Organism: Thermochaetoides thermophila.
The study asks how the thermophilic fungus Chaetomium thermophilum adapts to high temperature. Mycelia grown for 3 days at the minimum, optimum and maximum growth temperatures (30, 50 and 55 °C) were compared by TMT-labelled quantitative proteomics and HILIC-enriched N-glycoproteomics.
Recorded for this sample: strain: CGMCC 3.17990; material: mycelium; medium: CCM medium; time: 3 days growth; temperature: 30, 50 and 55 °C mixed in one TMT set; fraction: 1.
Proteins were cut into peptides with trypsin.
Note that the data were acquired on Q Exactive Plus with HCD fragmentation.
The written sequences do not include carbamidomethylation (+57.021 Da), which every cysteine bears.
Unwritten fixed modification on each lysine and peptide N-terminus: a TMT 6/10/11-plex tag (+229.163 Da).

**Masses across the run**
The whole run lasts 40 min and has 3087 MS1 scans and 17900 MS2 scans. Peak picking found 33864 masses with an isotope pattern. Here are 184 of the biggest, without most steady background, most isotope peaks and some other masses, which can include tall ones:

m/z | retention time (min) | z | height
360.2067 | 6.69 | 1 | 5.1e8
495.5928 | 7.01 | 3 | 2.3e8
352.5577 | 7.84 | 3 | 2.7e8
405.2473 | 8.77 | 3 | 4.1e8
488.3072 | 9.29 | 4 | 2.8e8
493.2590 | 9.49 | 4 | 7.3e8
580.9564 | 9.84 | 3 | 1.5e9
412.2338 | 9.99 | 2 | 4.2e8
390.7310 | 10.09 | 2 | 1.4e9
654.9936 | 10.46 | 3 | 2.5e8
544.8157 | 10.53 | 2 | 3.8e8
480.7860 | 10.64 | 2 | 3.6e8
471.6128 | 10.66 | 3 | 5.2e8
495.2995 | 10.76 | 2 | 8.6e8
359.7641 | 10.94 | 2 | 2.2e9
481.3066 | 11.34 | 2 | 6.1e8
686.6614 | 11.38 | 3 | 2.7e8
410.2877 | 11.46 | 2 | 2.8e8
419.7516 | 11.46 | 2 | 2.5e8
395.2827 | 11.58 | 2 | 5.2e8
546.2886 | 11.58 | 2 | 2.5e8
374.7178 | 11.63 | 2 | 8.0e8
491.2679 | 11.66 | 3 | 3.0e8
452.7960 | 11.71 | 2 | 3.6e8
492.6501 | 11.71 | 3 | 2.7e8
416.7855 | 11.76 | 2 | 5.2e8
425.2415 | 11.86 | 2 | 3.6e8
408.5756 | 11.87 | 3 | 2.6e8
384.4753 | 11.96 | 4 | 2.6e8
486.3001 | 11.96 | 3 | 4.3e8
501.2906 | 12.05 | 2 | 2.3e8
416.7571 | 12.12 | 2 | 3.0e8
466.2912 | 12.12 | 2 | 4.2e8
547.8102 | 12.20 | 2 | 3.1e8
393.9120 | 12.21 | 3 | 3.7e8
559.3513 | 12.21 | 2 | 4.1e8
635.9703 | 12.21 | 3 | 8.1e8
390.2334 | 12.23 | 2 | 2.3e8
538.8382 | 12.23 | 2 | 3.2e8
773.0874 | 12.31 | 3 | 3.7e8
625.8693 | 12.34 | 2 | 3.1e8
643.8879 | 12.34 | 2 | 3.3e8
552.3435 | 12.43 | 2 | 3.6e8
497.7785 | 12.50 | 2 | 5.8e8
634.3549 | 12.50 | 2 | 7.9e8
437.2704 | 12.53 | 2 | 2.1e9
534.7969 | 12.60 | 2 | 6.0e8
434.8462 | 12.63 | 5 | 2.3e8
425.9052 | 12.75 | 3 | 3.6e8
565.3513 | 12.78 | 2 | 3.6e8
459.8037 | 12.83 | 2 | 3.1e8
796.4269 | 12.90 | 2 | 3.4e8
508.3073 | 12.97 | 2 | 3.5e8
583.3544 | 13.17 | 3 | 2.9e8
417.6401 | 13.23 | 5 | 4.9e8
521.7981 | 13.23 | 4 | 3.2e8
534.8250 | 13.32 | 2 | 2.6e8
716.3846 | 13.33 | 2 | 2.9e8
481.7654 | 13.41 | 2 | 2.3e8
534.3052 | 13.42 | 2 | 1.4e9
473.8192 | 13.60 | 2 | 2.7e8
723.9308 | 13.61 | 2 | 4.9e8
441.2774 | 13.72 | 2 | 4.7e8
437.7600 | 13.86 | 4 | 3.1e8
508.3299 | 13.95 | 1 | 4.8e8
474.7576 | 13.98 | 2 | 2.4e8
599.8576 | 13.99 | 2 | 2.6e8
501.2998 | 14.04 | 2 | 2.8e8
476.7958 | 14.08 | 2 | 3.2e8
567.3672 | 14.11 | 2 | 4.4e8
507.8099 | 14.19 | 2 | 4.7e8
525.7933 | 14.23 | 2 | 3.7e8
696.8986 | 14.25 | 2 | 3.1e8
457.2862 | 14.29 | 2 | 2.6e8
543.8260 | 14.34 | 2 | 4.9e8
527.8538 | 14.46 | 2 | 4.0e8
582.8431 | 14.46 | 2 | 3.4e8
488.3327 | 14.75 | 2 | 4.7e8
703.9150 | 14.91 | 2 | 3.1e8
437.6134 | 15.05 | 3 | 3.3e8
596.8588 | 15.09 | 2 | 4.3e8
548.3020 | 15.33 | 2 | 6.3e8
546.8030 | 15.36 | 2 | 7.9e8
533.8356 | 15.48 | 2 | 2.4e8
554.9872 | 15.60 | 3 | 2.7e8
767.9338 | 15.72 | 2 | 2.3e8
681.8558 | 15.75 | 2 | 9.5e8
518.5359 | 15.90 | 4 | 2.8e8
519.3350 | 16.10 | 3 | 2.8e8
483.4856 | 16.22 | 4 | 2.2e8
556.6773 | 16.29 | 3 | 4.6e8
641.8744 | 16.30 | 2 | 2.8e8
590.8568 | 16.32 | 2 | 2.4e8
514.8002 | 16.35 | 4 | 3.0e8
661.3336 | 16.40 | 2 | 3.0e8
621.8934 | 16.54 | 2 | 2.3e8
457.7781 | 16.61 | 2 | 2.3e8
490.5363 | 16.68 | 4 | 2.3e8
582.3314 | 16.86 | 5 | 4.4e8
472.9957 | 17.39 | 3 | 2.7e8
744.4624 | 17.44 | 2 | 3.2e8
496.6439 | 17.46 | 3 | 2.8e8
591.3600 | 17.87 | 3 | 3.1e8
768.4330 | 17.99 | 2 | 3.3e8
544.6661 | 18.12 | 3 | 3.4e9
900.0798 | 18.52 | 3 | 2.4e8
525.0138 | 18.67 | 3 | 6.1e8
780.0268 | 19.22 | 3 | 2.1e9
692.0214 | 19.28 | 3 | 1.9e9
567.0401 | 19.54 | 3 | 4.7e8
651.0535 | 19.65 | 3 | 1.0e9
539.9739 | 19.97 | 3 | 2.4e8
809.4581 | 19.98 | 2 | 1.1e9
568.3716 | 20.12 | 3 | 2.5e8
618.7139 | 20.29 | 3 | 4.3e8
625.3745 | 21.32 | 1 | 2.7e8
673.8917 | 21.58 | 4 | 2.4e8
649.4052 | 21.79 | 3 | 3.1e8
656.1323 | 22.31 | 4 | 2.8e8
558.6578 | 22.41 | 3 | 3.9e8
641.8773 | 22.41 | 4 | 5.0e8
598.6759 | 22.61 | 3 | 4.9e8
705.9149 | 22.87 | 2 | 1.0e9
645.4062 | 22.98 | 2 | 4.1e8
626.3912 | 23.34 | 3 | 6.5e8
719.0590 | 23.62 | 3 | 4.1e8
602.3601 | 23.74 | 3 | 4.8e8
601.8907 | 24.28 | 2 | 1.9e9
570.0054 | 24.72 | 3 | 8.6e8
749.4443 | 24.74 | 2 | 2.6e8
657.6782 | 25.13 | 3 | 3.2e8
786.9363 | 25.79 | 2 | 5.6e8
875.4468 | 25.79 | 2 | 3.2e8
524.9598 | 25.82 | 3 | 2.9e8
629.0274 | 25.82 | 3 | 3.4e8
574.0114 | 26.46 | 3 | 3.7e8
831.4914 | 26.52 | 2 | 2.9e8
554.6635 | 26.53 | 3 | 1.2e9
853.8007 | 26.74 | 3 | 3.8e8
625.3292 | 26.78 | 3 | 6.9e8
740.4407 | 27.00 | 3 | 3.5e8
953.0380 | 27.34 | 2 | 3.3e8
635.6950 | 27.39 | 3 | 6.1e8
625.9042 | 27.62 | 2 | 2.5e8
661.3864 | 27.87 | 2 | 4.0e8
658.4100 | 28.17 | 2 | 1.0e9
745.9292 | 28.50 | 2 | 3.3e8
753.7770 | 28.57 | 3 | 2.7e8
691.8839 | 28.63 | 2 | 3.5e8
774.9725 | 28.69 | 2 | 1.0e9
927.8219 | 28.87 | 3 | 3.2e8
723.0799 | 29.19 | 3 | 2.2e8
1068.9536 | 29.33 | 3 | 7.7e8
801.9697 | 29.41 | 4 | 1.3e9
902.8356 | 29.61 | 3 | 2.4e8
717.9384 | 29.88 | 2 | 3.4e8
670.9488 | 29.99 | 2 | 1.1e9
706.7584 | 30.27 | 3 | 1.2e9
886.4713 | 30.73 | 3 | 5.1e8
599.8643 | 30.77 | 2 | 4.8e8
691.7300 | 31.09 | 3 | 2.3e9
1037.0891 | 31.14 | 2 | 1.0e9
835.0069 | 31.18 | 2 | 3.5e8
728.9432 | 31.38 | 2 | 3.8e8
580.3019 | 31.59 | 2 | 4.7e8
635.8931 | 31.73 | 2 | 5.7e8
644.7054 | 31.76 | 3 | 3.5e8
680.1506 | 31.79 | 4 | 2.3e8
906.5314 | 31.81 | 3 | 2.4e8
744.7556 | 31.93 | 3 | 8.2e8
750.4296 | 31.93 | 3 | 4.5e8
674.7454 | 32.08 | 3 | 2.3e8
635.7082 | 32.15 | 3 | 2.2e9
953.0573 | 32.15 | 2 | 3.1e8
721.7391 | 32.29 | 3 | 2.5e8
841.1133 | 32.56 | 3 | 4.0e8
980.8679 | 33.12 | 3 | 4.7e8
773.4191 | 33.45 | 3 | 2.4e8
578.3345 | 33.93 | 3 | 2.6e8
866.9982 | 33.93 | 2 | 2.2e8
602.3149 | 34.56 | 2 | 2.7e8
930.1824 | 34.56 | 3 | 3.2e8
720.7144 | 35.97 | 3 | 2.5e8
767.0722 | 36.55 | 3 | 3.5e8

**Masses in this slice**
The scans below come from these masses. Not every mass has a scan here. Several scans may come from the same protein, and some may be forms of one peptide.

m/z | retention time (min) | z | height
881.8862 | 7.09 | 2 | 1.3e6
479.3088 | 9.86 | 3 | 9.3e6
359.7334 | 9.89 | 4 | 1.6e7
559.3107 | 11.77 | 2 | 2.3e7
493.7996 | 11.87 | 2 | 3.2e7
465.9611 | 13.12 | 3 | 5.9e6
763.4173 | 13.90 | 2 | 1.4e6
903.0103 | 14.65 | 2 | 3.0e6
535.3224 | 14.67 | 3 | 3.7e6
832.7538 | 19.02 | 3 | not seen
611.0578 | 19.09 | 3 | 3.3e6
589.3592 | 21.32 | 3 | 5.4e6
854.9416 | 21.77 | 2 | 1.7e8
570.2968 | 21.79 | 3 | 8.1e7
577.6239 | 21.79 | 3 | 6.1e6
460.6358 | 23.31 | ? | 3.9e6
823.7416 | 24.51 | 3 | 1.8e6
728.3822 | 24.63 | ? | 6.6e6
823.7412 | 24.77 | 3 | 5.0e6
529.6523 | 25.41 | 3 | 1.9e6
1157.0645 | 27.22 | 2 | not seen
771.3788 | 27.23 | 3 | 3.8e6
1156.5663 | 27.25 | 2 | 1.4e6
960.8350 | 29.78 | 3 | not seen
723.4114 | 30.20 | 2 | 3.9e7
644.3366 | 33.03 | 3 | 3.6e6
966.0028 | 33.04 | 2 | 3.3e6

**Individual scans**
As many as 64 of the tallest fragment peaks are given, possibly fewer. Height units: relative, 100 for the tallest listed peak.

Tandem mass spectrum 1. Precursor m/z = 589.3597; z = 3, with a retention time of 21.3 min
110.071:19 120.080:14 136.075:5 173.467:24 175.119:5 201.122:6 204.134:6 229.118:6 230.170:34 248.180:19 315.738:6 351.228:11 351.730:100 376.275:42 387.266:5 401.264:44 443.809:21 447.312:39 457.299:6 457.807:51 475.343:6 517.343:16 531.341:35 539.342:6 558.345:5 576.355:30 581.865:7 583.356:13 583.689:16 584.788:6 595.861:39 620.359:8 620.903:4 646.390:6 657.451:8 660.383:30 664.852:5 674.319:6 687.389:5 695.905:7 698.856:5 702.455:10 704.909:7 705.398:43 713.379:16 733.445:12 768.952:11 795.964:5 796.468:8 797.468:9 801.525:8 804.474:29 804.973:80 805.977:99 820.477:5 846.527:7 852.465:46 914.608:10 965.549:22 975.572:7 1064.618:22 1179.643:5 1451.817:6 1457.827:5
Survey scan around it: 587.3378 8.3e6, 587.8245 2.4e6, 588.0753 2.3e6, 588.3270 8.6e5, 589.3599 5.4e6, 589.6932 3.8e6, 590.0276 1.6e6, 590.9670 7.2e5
Assignments: 120.08 = immonium F, 230.17 = cleaved tag, 351.73 = b2^2, 376.28 = y1, 401.26 = b3^2, 447.31 = y2, 457.81 = b4^2, 531.34 = b5^2, 558.35 = y3-H2O, 576.36 = y3, 583.36 = precursor-H2O^3, 583.69 = precursor-NH3^3, 595.86 = b6^2, 660.38 = b7^2, 687.39 = y4-H2O, 695.91 = b8^2, 702.46 = b2, 705.40 = y4, 801.53 = b3, 852.47 = y5, 914.61 = b4, 965.55 = y6, 1064.62 = y7, 1179.64 = y8
Rank 1: KDVLFEEAK
Posterior probability: 0.99

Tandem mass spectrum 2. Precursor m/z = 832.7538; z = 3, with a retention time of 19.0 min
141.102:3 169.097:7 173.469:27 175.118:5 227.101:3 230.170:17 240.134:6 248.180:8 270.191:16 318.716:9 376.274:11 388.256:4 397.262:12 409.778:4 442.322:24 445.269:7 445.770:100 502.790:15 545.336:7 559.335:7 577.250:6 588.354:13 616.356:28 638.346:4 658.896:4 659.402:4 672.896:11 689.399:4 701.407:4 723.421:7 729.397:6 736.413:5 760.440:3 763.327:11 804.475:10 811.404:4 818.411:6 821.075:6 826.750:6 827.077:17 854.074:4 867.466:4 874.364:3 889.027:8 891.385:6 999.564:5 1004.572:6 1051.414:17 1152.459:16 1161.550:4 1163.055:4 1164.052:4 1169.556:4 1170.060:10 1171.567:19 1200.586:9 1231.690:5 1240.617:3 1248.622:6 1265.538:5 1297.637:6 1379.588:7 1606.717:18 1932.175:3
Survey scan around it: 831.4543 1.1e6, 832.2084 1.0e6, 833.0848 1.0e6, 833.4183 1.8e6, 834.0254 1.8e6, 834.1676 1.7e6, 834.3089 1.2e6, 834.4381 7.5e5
Assignments: 175.12 = y1, 230.17 = cleaved tag, 388.26 = b3^2, 445.77 = b4^2, 502.79 = b5^2, 559.34 = b6^2, 577.25 = y4, 616.36 = b7^2, 672.90 = b8^2, 723.42 = b9^2, 763.33 = y5, 826.75 = precursor-H2O^3, 827.08 = precursor-NH3^3, 867.47 = b11^2, 874.36 = y6-NH3, 891.39 = y6, 1004.57 = b5, 1051.41 = y7, 1152.46 = y8, 1231.69 = b7, 1248.62 = precursor^2, 1265.54 = y9, 1379.59 = y10, 1606.72 = y12
Rank 1: KSTN[Deamidated]NLNLTCQWNQCR
Posterior probability: 0.95

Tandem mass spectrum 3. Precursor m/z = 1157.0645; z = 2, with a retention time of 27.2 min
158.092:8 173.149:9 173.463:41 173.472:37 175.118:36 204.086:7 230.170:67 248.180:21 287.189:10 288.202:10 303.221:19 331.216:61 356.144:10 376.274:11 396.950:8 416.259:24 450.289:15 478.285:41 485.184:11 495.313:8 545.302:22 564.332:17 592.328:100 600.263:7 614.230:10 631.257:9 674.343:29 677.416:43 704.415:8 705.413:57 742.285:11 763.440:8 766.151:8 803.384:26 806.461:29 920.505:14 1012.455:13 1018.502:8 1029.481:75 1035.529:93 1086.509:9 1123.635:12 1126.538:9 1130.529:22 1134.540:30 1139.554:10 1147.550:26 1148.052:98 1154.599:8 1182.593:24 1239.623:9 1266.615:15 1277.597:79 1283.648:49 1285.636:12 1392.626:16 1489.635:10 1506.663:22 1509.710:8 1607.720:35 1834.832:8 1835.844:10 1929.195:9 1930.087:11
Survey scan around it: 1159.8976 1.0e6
Assignments: 158.09 = y1-NH3, 175.12 = y1, 230.17 = cleaved tag, 288.20 = y2, 303.22 = a1, 331.22 = b1, 356.14 = internal PEE, 416.26 = y3, 450.29 = a2, 478.29 = b2, 485.18 = internal PEEE, 545.30 = y4, 564.33 = a3, 592.33 = b3, 614.23 = internal PEEEE, 674.34 = y5, 677.42 = a4, 705.41 = b4, 742.29 = internal PEEEEQ, 803.38 = y6, 806.46 = b5, 920.51 = b6, 1012.46 = y8-NH3, 1018.50 = b7-NH3, 1029.48 = y8, 1035.53 = b7, 1130.53 = y9, 1147.55 = precursor-H2O^2, 1148.05 = precursor-NH3^2, 1154.60 = a8, 1182.59 = b8, 1266.62 = b9-NH3, 1277.60 = y10, 1283.65 = b9, 1392.63 = y11, 1489.64 = y12-NH3, 1506.66 = y12, 1607.72 = y13, 1834.83 = y15, 1835.84 = y15+i
Rank 1: TFNITNDFTPEEEEQIR selected as M+1
Posterior probability: 0.99

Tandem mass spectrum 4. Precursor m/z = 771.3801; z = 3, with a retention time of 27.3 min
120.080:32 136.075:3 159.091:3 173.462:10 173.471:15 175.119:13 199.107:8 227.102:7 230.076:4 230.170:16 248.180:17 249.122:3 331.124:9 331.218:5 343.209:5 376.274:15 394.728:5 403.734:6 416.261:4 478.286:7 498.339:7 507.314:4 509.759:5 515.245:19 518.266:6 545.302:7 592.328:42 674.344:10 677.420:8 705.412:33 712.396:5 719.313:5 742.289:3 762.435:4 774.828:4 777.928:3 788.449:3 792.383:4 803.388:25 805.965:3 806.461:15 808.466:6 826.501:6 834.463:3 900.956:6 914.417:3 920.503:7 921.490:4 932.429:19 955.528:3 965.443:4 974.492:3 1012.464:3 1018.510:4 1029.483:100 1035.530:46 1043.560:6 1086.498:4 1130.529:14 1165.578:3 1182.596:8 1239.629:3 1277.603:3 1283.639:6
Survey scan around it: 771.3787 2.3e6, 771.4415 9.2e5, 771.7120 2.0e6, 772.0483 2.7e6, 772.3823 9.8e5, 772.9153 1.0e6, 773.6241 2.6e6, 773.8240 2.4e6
Assignments: 120.08 = immonium F, 175.12 = y1, 199.11 = internal TP, 227.10 = internal PE, 230.08 = internal ND, 230.17 = cleaved tag, 249.12 = internal FT, 331.12 = internal TND, 331.22 = b1, 416.26 = y3, 478.29 = b2, 515.25 = y8^2, 545.30 = y4, 592.33 = b3, 674.34 = y5, 677.42 = a4, 705.41 = b4, 742.29 = internal PEEEEQ, 788.45 = b5-H2O, 803.39 = y6, 806.46 = b5, 914.42 = y7-H2O, 920.50 = b6, 932.43 = y7, 1012.46 = y8-NH3, 1018.51 = b7-NH3, 1029.48 = y8, 1035.53 = b7, 1130.53 = y9, 1165.58 = b8-NH3, 1182.60 = b8, 1277.60 = y10, 1283.64 = b9
Rank 1: TFNITNDFTPEEEEQIR
Posterior probability: 0.99

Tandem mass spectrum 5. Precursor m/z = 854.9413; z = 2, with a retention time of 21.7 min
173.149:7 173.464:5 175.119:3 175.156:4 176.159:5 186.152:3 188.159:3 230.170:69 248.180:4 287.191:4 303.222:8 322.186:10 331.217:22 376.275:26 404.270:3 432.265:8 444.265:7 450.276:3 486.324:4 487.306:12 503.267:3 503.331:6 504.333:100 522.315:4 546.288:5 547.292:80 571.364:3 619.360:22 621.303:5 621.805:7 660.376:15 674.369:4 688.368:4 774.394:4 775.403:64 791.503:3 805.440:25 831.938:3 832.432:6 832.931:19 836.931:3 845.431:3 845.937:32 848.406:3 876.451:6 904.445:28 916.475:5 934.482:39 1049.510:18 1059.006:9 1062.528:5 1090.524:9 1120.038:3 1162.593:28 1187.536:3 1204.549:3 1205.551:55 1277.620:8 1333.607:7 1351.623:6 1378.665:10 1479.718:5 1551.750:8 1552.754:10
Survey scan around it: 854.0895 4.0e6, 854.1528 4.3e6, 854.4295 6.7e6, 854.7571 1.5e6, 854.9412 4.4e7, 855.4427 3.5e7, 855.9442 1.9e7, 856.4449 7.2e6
Assignments: 230.17 = cleaved tag, 303.22 = a1, 331.22 = b1, 376.28 = y1, 404.27 = a2, 432.27 = b2, 486.32 = y2-H2O, 487.31 = y2-NH3, 504.33 = y2, 547.29 = b3, 619.36 = y3, 660.38 = b4, 775.40 = b5, 805.44 = y4, 845.94 = precursor-H2O^2, 876.45 = a6, 904.45 = b6, 916.48 = y5-H2O, 934.48 = y5, 1049.51 = y6, 1062.53 = a7, 1090.52 = b7, 1162.59 = y7, 1187.54 = b8-H2O, 1205.55 = b8, 1277.62 = y8, 1333.61 = b9, 1378.67 = y9
Rank 1: TTDIDEWDQK
Posterior probability: 0.99

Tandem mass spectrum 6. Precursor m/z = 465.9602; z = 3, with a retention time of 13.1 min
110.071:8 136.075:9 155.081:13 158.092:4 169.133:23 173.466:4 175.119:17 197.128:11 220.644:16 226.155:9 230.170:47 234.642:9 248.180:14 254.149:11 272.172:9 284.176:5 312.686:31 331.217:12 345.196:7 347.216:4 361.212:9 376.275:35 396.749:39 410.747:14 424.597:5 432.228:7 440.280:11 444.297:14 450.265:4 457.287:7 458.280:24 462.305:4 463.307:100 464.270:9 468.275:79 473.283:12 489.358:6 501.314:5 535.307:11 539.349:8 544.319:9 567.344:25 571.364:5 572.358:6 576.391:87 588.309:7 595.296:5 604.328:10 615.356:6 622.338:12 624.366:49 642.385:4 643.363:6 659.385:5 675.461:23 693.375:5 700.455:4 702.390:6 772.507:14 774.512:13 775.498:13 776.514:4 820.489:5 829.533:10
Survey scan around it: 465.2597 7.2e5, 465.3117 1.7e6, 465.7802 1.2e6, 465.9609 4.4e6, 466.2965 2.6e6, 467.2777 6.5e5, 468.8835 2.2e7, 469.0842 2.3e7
Assignments: 110.07 = immonium H, 155.08 = internal GP, 169.13 = internal PV-CO, 197.13 = internal PV, 230.17 = cleaved tag, 234.64 = b2^2, 254.15 = internal VGP, 284.18 = b3^2, 312.69 = b4^2, 331.22 = b1, 361.21 = b5^2, 376.28 = y1, 410.75 = b6^2, 440.28 = a2, 450.27 = b2-H2O, 458.28 = b7-H2O^2, 463.31 = y2, 468.28 = b2, 539.35 = a3, 567.34 = b3, 576.39 = y3, 624.37 = b4, 675.46 = y4, 772.51 = y5, 820.49 = b6, 829.53 = y6
Rank 1: THVGPVISK
Posterior probability: 0.99

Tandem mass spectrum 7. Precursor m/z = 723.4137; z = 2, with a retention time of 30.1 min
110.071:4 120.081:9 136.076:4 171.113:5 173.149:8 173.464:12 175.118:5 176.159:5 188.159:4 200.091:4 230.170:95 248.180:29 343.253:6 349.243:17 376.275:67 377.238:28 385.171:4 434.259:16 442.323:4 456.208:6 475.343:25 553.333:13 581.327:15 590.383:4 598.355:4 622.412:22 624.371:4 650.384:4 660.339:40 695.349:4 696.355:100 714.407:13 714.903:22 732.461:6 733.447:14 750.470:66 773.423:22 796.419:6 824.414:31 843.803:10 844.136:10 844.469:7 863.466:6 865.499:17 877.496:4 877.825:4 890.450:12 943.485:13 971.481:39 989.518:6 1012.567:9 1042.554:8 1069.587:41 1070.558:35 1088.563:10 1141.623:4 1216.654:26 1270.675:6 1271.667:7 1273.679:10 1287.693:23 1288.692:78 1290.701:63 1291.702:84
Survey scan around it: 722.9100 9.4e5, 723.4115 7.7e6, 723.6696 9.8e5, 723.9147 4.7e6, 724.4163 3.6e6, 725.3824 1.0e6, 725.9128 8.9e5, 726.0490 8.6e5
Assignments: 120.08 = immonium F, 230.17 = cleaved tag, 349.24 = a1, 376.28 = y1, 377.24 = b1, 434.26 = b2, 475.34 = y2, 553.33 = a3, 581.33 = b3, 622.41 = y3, 696.36 = b4, 714.41 = precursor-H2O^2, 714.90 = precursor-NH3^2, 732.46 = y4-H2O, 733.45 = y4-NH3, 750.47 = y4, 796.42 = a5, 824.41 = b5, 865.50 = y5, 943.49 = a6, 971.48 = b6, 1012.57 = y6, 1042.55 = a7, 1069.59 = y7, 1070.56 = b7
Rank 1: FGFDQFVK
Posterior probability: 0.99

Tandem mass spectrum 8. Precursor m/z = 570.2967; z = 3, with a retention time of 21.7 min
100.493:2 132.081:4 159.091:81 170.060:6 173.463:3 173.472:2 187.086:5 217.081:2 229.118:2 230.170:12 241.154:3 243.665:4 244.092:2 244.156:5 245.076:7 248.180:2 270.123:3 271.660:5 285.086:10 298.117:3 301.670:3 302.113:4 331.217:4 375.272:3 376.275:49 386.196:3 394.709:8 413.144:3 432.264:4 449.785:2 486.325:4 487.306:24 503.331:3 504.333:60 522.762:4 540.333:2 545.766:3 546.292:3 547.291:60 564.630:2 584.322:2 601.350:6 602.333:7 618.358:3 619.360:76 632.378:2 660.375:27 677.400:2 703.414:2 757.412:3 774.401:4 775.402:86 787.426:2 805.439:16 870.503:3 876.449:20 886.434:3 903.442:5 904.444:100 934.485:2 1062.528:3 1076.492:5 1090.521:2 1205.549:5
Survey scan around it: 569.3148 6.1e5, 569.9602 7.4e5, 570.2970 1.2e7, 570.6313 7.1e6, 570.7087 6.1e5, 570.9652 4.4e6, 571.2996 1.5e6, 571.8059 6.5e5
The same neutral mass as scan 5, in a different charge state and at about the same time. The peaks in common include scan 5's b6, b7, b8, y1, y2, y3, y4 and y5.
Assignments: 159.09 = immonium W, 217.08 = internal TD, 229.12 = internal DI, 230.17 = cleaved tag, 244.09 = internal DQ, 244.16 = y2-NH3^2, 245.08 = internal DE, 301.67 = y3-NH3^2, 302.11 = internal WD, 331.22 = b1, 376.28 = y1, 394.71 = y4-NH3^2, 432.26 = b2, 486.33 = y2-H2O, 487.31 = y2-NH3, 504.33 = y2, 547.29 = b3, 601.35 = y3-H2O, 602.33 = y3-NH3, 619.36 = y3, 632.38 = a4, 660.38 = b4, 775.40 = b5, 787.43 = y4-H2O, 805.44 = y4, 876.45 = a6, 886.43 = b6-H2O, 904.44 = b6, 934.49 = y5, 1062.53 = a7, 1090.52 = b7, 1205.55 = b8
Rank 1: TTDIDEWDQK
Posterior probability: 0.99

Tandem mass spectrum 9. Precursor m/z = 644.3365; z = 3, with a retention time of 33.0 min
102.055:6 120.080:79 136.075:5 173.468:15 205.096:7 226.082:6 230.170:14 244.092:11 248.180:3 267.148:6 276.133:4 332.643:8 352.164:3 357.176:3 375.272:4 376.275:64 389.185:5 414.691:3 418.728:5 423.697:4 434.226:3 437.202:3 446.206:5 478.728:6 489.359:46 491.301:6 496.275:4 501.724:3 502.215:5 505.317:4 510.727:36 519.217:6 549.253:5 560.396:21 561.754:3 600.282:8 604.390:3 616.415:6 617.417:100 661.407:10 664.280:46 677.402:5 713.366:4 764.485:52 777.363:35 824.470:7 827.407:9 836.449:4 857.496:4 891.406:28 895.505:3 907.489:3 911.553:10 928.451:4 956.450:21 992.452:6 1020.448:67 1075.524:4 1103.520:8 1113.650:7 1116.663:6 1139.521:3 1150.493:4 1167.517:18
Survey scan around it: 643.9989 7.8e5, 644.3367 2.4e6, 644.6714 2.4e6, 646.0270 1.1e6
Assignments: 102.06 = immonium E, 120.08 = immonium F, 205.10 = internal FG, 226.08 = internal NE-H2O, 230.17 = cleaved tag, 244.09 = internal NE, 276.13 = internal FGA, 352.16 = internal FFG, 357.18 = internal LNE, 376.28 = y1, 434.23 = b2, 489.36 = y2, 549.25 = b3, 560.40 = y3, 600.28 = b4-CH4SO, 617.42 = y4, 664.28 = b4, 713.37 = b5-CH4SO, 764.49 = y5, 777.36 = b5, 827.41 = b6-CH4SO, 891.41 = b6, 911.55 = y6, 956.45 = b7-CH4SO, 992.45 = a7, 1020.45 = b7, 1103.52 = b8-CH4SO, 1139.52 = a8, 1150.49 = b8-NH3, 1167.52 = b8
Rank 1: GM[Oxidation]DDLNEFFGALK
Posterior probability: 0.99

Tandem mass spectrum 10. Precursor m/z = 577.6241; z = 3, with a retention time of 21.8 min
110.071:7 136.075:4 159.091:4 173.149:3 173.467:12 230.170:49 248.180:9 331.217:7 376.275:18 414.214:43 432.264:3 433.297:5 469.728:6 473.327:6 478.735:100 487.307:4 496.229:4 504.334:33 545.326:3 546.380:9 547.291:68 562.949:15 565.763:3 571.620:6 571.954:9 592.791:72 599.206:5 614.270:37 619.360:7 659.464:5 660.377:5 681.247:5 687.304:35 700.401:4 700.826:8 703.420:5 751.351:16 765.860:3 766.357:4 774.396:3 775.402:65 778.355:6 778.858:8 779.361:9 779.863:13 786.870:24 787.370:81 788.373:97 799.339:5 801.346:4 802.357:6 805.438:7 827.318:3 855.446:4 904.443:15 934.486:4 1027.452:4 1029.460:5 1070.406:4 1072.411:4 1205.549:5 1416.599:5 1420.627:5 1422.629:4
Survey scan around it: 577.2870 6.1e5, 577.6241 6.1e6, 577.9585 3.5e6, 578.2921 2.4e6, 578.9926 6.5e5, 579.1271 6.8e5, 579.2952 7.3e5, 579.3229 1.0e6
Against scan 8, the neutral mass is about 21.98 Da heavier. The peaks in common include that scan's b2, b3, b4, b5, y1, y2, y3 and y4.
Assignments: 159.09 = immonium W, 230.17 = cleaved tag, 331.22 = b1, 376.28 = y1, 432.26 = b2, 469.73 = y5-H2O^2, 478.74 = y5^2, 487.31 = y2-NH3, 504.33 = y2, 547.29 = b3, 571.62 = precursor-H2O^3, 571.95 = precursor-NH3^3, 592.79 = y7^2, 619.36 = y3, 660.38 = b4, 700.83 = y9^2, 775.40 = b5, 805.44 = y4
Rank 1: TTDIDEWDQK with a sodium ion in place of a proton (+21.982 Da); the site is not settled
Posterior probability: 0.90

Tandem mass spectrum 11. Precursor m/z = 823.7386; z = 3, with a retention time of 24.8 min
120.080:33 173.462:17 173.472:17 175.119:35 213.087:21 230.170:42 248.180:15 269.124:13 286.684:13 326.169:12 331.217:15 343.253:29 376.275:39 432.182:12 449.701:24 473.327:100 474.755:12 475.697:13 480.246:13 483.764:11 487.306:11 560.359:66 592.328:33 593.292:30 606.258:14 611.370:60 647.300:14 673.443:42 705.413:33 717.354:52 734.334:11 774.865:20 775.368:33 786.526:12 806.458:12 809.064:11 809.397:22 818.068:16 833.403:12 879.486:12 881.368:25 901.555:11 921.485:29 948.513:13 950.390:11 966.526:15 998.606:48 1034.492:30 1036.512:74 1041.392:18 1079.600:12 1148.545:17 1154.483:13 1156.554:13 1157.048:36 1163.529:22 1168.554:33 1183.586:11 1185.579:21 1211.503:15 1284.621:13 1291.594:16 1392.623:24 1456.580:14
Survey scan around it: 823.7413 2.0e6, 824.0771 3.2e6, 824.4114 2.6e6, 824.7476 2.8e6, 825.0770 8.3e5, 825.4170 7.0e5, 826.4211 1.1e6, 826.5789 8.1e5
Relative to scan 4, the neutral mass is about 157.08 Da heavier. Recurring here: that scan's b1, b3, b4, b5 and y1.
Assignments: 120.08 = immonium F, 175.12 = y1, 230.17 = cleaved tag, 286.68 = y4^2, 331.22 = b1, 480.25 = y7^2, 592.33 = b3, 593.29 = y9^2, 705.41 = b4, 717.35 = y11^2, 774.87 = y12^2, 775.37 = y12^2+i, 806.46 = b5, 818.07 = precursor-NH3^3, 921.49 = b6, 1036.51 = b7, 1168.55 = y9-NH3, 1183.59 = b8, 1185.58 = y9, 1284.62 = b9
Rank 1: TFNITN[Deamidated]DFTPEEEEQIRR
Posterior probability: 0.99

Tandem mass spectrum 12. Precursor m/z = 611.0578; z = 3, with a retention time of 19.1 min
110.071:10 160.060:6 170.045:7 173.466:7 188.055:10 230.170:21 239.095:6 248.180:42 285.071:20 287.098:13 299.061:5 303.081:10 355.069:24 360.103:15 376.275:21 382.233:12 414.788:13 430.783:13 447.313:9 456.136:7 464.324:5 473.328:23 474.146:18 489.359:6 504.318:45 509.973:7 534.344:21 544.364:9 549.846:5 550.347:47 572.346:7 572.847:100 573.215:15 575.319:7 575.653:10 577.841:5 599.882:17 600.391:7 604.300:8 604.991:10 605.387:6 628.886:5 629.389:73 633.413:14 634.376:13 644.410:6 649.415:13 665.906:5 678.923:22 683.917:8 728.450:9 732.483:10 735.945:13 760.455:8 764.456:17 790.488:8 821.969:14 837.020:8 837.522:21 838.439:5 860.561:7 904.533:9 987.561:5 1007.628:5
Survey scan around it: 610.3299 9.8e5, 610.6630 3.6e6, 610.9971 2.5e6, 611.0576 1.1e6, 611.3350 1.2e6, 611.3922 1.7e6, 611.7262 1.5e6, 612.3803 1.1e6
Assignments: 230.17 = cleaved tag, 376.28 = y1, 414.79 = b3^2, 447.31 = y2, 464.32 = b4^2, 534.34 = y3, 550.35 = b6^2, 599.88 = b7^2, 605.39 = precursor-NH3^3, 633.41 = y4, 649.42 = b8^2, 728.45 = b10^2, 732.48 = y5, 904.53 = y7
Rank 1: KLQVGDVVSAK
Posterior probability: 0.99

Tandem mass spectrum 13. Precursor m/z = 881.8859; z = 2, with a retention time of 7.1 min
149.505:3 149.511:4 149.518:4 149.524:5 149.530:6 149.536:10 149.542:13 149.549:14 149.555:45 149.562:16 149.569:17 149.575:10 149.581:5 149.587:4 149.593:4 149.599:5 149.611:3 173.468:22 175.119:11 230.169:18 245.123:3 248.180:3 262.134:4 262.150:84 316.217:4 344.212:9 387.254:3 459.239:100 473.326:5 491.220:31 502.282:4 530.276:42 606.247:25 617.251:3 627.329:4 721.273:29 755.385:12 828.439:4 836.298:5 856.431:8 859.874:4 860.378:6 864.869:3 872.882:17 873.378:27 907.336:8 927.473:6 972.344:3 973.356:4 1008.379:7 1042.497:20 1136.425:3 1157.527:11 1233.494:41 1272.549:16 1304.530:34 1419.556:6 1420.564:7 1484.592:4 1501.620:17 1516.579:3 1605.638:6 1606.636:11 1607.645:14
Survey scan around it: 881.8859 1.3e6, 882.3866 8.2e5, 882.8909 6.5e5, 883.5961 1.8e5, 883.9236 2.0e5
Assignments: 175.12 = y1, 230.17 = cleaved tag, 245.12 = y2-NH3, 262.15 = y2, 316.22 = a1, 344.21 = b1, 459.24 = b2, 491.22 = y4, 502.28 = a3, 530.28 = b3, 606.25 = y5, 617.25 = y11^2, 627.33 = b4, 721.27 = y6, 755.39 = b5, 828.44 = a6, 836.30 = y7, 856.43 = b6, 872.88 = precursor-H2O^2, 873.38 = precursor-NH3^2, 907.34 = y8, 927.47 = b7, 1008.38 = y9, 1042.50 = b8, 1157.53 = b9, 1233.49 = y11, 1272.55 = b10, 1304.53 = y12, 1419.56 = y13, 1420.56 = y13+i, 1484.59 = b12-NH3, 1501.62 = b12
Rank 1: NDAPQTADDDNDSR
Posterior probability: 0.99

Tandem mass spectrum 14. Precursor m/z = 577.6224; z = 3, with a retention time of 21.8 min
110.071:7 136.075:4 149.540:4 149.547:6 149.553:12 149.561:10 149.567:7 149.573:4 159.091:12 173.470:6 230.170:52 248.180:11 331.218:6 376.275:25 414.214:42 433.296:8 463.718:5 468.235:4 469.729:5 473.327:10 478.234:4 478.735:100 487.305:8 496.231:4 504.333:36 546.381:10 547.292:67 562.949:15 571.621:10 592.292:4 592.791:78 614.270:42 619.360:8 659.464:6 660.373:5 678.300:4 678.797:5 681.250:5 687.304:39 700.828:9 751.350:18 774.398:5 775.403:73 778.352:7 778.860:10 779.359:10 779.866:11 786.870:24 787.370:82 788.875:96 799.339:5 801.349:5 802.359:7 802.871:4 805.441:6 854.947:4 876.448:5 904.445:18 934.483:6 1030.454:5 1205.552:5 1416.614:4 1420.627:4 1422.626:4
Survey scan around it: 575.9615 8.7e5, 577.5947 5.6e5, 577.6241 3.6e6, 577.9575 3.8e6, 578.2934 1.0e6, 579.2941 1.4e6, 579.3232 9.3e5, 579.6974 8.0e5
Same precursor as scan 10 and at about the same time. Recurring here: that scan's b5, y1, y2, y3, y4, y5^2, y7^2 and y9^2.
Assignments: 159.09 = immonium W, 230.17 = cleaved tag, 331.22 = b1, 376.28 = y1, 469.73 = y5-H2O^2, 478.74 = y5^2, 487.31 = y2-NH3, 504.33 = y2, 547.29 = b3, 571.62 = precursor-H2O^3, 592.79 = y7^2, 619.36 = y3, 660.37 = b4, 700.83 = y9^2, 775.40 = b5, 805.44 = y4
Rank 1: TTDIDEWDQK plus a sodium ion in place of a proton (+21.982 Da), site not determined
Posterior probability: 0.90

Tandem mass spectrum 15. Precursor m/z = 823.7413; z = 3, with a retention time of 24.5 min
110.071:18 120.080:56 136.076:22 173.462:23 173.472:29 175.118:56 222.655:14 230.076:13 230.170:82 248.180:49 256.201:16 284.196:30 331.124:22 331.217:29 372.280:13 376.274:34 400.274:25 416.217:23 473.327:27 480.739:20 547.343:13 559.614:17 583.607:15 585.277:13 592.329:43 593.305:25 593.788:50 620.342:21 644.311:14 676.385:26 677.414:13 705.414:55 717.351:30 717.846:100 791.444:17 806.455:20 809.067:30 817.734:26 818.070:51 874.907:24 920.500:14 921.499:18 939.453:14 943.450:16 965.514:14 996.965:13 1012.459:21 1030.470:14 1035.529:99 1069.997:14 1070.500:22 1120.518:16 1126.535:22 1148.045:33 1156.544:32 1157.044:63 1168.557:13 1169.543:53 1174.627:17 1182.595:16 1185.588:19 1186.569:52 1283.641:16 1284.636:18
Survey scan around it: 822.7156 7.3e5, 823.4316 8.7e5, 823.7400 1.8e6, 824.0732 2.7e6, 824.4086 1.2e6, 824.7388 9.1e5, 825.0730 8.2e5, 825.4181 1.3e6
Same precursor as scan 11 and at about the same time. A modification may sit on another residue here, which would move the fragments between the two sites. Shared peaks include scan 11's b1, b3, b4, b5 and y1.
Assignments: 120.08 = immonium F, 175.12 = y1, 222.66 = y3^2, 230.08 = internal ND, 230.17 = cleaved tag, 331.12 = internal TND, 331.22 = b1, 416.22 = y6^2, 480.74 = y7^2, 585.28 = y9-NH3^2, 592.33 = b3, 593.79 = y9^2, 644.31 = y10^2, 677.41 = a4, 705.41 = b4, 717.85 = y11^2, 806.46 = b5, 817.73 = precursor-H2O^3, 818.07 = precursor-NH3^3, 920.50 = b6, 939.45 = y15^2, 943.45 = y7-NH3, 1035.53 = b7, 1070.00 = y17^2, 1070.50 = y17^2+i, 1148.05 = b17^2, 1168.56 = y9-H2O, 1169.54 = y9-NH3, 1182.60 = b8, 1186.57 = y9, 1283.64 = b9, 1284.64 = b9+i
Rank 1: TFNITNDFTPEEEEQ[Deamidated]IRR
Posterior probability: 0.95

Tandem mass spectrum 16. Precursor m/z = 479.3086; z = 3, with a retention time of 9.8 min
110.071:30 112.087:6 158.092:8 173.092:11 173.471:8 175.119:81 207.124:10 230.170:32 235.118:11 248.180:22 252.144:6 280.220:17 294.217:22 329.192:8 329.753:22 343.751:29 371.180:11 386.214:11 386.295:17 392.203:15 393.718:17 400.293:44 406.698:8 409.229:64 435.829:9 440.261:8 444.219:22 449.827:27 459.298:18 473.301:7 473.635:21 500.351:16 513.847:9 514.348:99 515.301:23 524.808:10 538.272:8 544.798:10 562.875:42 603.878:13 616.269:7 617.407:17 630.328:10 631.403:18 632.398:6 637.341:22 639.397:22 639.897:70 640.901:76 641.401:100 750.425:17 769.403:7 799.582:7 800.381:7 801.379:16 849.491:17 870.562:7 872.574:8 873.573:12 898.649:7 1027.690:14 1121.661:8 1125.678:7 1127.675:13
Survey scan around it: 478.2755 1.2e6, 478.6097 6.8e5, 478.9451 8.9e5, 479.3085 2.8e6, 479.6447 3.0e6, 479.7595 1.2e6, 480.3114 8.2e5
Assignments: 110.07 = immonium H, 112.09 = immonium R-NH3, 158.09 = y1-NH3, 175.12 = y1, 207.12 = internal PH-CO, 230.17 = cleaved tag, 235.12 = internal PH, 294.22 = b1^2, 343.75 = b2^2, 392.20 = y3-NH3, 400.29 = b3^2, 409.23 = y3, 449.83 = b4^2, 473.30 = precursor-H2O^3, 473.64 = precursor-NH3^3, 514.35 = b5^2, 538.27 = y4, 562.88 = b6^2, 631.40 = b7^2, 637.34 = y5, 750.43 = y6, 799.58 = b3, 849.49 = y7, 898.65 = b4, 1027.69 = b5
Rank 1: KVIVEPHR
Posterior probability: 0.99

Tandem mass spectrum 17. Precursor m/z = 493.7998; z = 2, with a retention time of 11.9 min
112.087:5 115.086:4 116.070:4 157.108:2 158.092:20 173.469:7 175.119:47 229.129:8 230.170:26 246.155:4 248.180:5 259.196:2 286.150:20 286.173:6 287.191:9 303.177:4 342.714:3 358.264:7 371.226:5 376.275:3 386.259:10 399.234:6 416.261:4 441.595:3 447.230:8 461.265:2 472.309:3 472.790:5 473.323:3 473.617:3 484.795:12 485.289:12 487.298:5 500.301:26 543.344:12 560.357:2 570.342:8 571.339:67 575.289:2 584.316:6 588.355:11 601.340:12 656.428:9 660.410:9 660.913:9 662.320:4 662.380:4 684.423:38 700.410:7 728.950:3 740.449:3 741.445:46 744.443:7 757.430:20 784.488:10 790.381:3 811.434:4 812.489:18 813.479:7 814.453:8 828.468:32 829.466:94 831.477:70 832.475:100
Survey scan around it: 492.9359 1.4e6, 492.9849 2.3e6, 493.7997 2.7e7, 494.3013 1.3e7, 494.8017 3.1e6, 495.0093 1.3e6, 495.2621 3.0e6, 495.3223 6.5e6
Assignments: 112.09 = immonium R-NH3, 157.11 = y1-H2O, 158.09 = y1-NH3, 175.12 = y1, 229.13 = y2-NH3, 230.17 = cleaved tag, 246.16 = y2, 259.20 = a1, 286.15 = y3-NH3, 287.19 = b1, 303.18 = y3, 358.26 = a2, 386.26 = b2, 399.23 = y4-NH3, 416.26 = y4, 472.31 = a3, 484.80 = precursor-H2O^2, 485.29 = precursor-NH3^2, 487.30 = y5, 500.30 = b3, 543.34 = a4, 571.34 = b4, 584.32 = y6-NH3, 601.34 = y6, 656.43 = a5, 684.42 = b5, 700.41 = y7, 741.45 = b6, 784.49 = a7, 812.49 = b7
Rank 1: GVNALGAR
Posterior probability: 0.99

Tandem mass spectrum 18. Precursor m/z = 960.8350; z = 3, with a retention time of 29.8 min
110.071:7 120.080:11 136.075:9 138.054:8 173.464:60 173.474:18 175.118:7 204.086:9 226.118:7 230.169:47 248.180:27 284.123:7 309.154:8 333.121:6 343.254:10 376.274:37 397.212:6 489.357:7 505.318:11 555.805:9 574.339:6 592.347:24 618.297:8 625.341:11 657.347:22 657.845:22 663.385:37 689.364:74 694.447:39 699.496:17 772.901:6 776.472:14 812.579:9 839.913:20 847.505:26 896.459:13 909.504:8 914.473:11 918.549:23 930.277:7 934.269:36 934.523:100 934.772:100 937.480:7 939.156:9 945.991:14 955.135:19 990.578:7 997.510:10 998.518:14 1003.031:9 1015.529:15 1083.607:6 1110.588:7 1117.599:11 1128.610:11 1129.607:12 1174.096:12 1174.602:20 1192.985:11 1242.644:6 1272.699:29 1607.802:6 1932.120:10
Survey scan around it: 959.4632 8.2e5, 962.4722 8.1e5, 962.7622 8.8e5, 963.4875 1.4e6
Assignments: 120.08 = immonium F, 230.17 = cleaved tag, 284.12 = internal PDA, 333.12 = internal NAM[Oxidation], 376.27 = y1, 505.32 = y2, 574.34 = b4, 592.35 = y3, 663.39 = y4, 689.36 = b5, 776.47 = y5, 847.51 = y6, 896.46 = b7-H2O, 914.47 = b7, 918.55 = y7, 997.51 = b8-H2O, 998.52 = b8-H2O+i, 1015.53 = b8, 1110.59 = b9-H2O, 1128.61 = b9, 1129.61 = b9+i, 1242.64 = b10, 1272.70 = y11, 1607.80 = b13
Rank 1: SSGLDPQTINAM[Oxidation]FPDAAAAIASEK selected as M+1
Posterior probability: 0.99

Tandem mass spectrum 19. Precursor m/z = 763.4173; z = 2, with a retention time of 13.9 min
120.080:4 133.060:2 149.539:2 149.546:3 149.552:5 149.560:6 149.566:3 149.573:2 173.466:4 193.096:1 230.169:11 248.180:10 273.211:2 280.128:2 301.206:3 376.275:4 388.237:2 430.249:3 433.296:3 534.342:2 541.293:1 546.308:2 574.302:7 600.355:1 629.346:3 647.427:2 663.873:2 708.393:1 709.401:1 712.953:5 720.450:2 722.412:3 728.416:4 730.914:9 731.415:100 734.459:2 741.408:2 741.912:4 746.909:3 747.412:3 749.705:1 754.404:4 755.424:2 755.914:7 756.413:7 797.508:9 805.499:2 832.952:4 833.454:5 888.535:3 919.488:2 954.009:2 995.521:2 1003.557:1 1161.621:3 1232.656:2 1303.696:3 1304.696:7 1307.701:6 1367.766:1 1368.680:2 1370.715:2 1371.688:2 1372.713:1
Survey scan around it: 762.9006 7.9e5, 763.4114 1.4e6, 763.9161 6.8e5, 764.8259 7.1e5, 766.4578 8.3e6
Assignments: 230.17 = cleaved tag, 273.21 = a1, 301.21 = b1, 376.28 = y1, 388.24 = b2, 433.30 = y2, 534.34 = y3, 546.31 = a4, 574.30 = b4, 647.43 = y4, 731.42 = precursor-CH4SO^2, 734.46 = y5, 754.40 = precursor-H2O^2, 805.50 = y6, 888.54 = y7-CH4SO, 1003.56 = y8-CH4SO, 1161.62 = y10-CH4SO
Rank 1: ASADM[Oxidation]ASLTGK
Posterior probability: 0.90

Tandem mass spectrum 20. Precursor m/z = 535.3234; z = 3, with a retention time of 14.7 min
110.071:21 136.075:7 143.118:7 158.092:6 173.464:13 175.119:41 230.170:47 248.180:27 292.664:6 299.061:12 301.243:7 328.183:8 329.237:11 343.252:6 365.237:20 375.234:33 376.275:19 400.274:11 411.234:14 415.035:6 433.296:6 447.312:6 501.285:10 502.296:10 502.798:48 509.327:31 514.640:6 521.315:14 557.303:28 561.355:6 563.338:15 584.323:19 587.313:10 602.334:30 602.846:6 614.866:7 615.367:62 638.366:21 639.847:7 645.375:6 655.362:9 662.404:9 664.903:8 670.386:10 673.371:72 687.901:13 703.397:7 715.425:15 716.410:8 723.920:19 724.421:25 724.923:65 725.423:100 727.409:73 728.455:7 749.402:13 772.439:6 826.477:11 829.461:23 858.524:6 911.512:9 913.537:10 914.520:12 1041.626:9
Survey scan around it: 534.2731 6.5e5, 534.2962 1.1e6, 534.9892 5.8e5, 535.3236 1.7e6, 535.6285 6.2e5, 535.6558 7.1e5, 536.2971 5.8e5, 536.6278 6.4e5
Assignments: 136.08 = immonium Y, 158.09 = y1-NH3, 175.12 = y1, 230.17 = cleaved tag, 301.24 = a1, 329.24 = b1, 375.23 = y3, 400.27 = b2, 509.33 = b5^2, 521.32 = y7^2, 563.34 = b3, 587.31 = y5, 602.85 = y8^2, 615.37 = b7^2, 638.37 = y9^2, 664.90 = b8^2, 715.43 = b9^2, 1041.63 = y7
Rank 1: VAYPKPDVTR
Posterior probability: 0.99

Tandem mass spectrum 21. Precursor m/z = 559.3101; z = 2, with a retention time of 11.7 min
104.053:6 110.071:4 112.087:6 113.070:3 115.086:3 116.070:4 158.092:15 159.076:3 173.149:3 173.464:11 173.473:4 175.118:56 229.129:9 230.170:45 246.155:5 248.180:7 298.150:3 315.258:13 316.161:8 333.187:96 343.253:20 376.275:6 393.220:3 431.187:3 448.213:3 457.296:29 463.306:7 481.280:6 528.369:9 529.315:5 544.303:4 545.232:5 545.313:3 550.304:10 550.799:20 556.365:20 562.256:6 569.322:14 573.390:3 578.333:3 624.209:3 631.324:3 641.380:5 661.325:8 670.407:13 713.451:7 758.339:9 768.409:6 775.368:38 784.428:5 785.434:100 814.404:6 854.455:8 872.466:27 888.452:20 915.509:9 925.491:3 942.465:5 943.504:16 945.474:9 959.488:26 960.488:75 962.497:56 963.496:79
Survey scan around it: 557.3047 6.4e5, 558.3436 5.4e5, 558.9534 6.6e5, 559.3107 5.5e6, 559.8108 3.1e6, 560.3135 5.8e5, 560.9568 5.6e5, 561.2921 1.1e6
Assignments: 112.09 = immonium R-NH3, 158.09 = y1-NH3, 159.08 = internal SA, 175.12 = y1, 229.13 = y2-NH3, 230.17 = cleaved tag, 246.16 = y2, 315.26 = a1, 316.16 = y3-NH3, 333.19 = y3, 343.25 = b1, 431.19 = y4-NH3, 448.21 = y4, 457.30 = b2, 528.37 = a3, 545.23 = y5-NH3, 550.30 = precursor-H2O^2, 550.80 = precursor-NH3^2, 556.37 = b3, 562.26 = y5, 661.33 = y6, 670.41 = b4, 758.34 = y7-NH3, 768.41 = b5-NH3, 775.37 = y7, 785.43 = b5, 854.46 = b6-H2O, 872.47 = b6, 915.51 = a7, 925.49 = b7-H2O, 943.50 = b7
Rank 1: LNVNDSAR
Posterior probability: 0.99

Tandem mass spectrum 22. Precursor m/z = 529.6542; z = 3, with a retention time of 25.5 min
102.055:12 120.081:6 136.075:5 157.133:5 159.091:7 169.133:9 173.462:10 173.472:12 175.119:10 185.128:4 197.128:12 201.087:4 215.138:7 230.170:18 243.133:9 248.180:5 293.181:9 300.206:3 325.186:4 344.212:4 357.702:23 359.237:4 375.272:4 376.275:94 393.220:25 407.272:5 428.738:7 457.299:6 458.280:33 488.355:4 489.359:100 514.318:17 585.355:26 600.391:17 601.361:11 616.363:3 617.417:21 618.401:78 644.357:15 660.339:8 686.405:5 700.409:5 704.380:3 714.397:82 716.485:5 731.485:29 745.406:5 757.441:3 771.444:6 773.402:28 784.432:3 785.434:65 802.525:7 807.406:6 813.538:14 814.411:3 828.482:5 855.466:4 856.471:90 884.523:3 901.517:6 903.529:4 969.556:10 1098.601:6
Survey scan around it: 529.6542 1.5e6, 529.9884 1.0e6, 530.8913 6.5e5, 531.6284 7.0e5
Assignments: 102.06 = immonium E, 157.13 = internal AL-CO, 185.13 = internal AL, 201.09 = internal AE, 215.14 = internal LE-CO, 230.17 = cleaved tag, 243.13 = internal LE, 344.21 = b1, 376.28 = y1, 457.30 = b2, 489.36 = y2, 514.32 = b3, 585.36 = b4, 600.39 = y3-H2O, 618.40 = y3, 686.41 = a5, 714.40 = b5, 731.49 = y4, 757.44 = a6, 785.43 = b6, 802.53 = y5, 828.48 = a7, 856.47 = b7, 969.56 = b8, 1098.60 = b9
Rank 1: NLGAEAALELK
Posterior probability: 0.99

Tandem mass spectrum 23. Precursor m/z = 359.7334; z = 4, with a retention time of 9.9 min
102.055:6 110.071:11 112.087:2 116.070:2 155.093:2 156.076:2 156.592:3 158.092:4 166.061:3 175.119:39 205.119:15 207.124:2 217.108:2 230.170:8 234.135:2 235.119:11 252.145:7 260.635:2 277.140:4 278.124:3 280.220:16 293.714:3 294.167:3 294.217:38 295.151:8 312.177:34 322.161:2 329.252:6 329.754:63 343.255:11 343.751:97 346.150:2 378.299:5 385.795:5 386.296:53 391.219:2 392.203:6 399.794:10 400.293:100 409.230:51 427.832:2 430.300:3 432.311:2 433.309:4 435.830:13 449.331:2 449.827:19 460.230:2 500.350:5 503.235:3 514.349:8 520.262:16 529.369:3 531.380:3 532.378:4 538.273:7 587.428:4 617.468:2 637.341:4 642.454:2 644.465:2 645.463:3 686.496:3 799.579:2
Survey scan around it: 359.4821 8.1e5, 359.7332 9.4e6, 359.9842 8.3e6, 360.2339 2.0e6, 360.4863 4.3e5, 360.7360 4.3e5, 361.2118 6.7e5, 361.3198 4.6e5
The same neutral mass as scan 16, in a different charge state and at about the same time. The peaks in common include that scan's b3, b3^2, b4^2, b5^2, y1, y3, y4 and y5.
Assignments: 102.06 = immonium E, 110.07 = immonium H, 112.09 = immonium R-NH3, 156.59 = y2^2, 158.09 = y1-NH3, 175.12 = y1, 205.12 = y3^2, 207.12 = internal PH-CO, 230.17 = cleaved tag, 235.12 = internal PH, 260.64 = y4-H2O^2, 294.17 = y2-H2O, 294.22 = b1^2, 295.15 = y2-NH3, 312.18 = y2, 343.75 = b2^2, 391.22 = y3-H2O, 392.20 = y3-NH3, 400.29 = b3^2, 409.23 = y3, 449.83 = b4^2, 514.35 = b5^2, 520.26 = y4-H2O, 538.27 = y4, 587.43 = b1, 637.34 = y5, 686.50 = b2, 799.58 = b3
Rank 1: KVIVEPHR
Posterior probability: 0.99

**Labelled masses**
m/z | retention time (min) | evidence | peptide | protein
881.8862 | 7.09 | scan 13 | NDAPQTADDDNDSR | E3 ubiquitin ligase complex SCF subunit (G0S6W5)
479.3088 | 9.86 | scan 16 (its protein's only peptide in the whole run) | KVIVEPHR | rRNA 2'-O-methyltransferase fibrillarin (G0SGY2) (rests on one peptide)
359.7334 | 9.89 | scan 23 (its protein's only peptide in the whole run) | KVIVEPHR | rRNA 2'-O-methyltransferase fibrillarin (G0SGY2) (rests on one peptide)
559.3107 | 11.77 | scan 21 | LNVNDSAR | RNA-binding protein VTS1 (G0S749)
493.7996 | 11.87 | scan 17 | GVNALGAR | RNA-binding protein VTS1 (G0S749)
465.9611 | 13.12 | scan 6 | THVGPVISK | aldehyde dehydrogenase (NAD(+)) (G0S486)
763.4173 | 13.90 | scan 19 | ASADM[Oxidation]ASLTGK | RNA-binding protein VTS1 (G0S749)
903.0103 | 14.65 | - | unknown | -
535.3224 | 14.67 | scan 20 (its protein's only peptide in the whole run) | VAYPKPDVTR | Mucoidy inhibitor-like protein (G0S473) (rests on one peptide)
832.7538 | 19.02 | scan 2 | KSTN[Deamidated]NLNLTCQWNQCR | C2H2-type domain-containing protein (G0S5Z1)
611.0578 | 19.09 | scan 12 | KLQVGDVVSAK | rRNA biogenesis protein RRP5 (G0S6T5)
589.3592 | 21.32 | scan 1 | KDVLFEEAK | rRNA biogenesis protein RRP5 (G0S6T5)
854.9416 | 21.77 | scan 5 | TTDIDEWDQK | E3 ubiquitin ligase complex SCF subunit (G0S6W5)
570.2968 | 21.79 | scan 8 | TTDIDEWDQK | E3 ubiquitin ligase complex SCF subunit (G0S6W5)
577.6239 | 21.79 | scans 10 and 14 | TTDIDEWDQK and a sodium ion in place of a proton (+21.982 Da), position not fixed by the fragments | E3 ubiquitin ligase complex SCF subunit (G0S6W5)
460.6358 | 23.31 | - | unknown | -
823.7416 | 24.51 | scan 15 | TFNITNDFTPEEEEQ[Deamidated]IRR | E3 ubiquitin ligase complex SCF subunit (G0S6W5)
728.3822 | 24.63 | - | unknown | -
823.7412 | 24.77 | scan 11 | TFNITN[Deamidated]DFTPEEEEQIRR | E3 ubiquitin ligase complex SCF subunit (G0S6W5)
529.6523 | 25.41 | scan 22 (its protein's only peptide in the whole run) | NLGAEAALELK | Carbonic anhydrase (G0SH88) (rests on one peptide)
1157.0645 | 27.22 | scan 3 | TFNITNDFTPEEEEQIR selected as M+1 | E3 ubiquitin ligase complex SCF subunit (G0S6W5)
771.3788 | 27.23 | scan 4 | TFNITNDFTPEEEEQIR | E3 ubiquitin ligase complex SCF subunit (G0S6W5)
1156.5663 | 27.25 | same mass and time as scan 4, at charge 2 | TFNITNDFTPEEEEQIR | E3 ubiquitin ligase complex SCF subunit (G0S6W5)
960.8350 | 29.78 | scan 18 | SSGLDPQTINAM[Oxidation]FPDAAAAIASEK selected as M+1 | RNA-binding protein VTS1 (G0S749)
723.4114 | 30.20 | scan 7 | FGFDQFVK | aldehyde dehydrogenase (NAD(+)) (G0S486)
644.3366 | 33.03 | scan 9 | GM[Oxidation]DDLNEFFGALK | C2H2-type domain-containing protein (G0S5Z1)
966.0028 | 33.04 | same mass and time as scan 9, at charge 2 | GM[Oxidation]DDLNEFFGALK | C2H2-type domain-containing protein (G0S5Z1)

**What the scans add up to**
- Scans 1 and 12: 2 peptides of rRNA biogenesis protein RRP5 (CTHT_0026810, G0S6T5, Chaetomium thermophilum). These scans cover residues 87-95 and 718-728 of its 1796 residues.
- Scans 2 and 9: 2 peptides of C2H2-type domain-containing protein (CTHT_0025430, G0S5Z1, Chaetomium thermophilum). These scans cover residues 190-205 and 362-374 of its 715 residues.
- Scans 3, 4, 5, 8, 10, 11, 13, 14 and 15: 4 peptides of E3 ubiquitin ligase complex SCF subunit (CTHT_0027110, G0S6W5, Chaetomium thermophilum). These scans cover residues 71-84, 87-96 and 143-160 of its 168 residues.
- Scans 6 and 7: 2 peptides of aldehyde dehydrogenase (NAD(+)) (CTHT_0031090, G0S486, Chaetomium thermophilum). These scans cover residues 303-311 and 448-455 of its 466 residues.
- Scans 17, 18, 19 and 21: 4 peptides of RNA-binding protein VTS1 (CTHT_0027430, G0S749, Chaetomium thermophilum). These scans cover residues 40-50, 186-193, 208-231 and 603-610 of its 631 residues.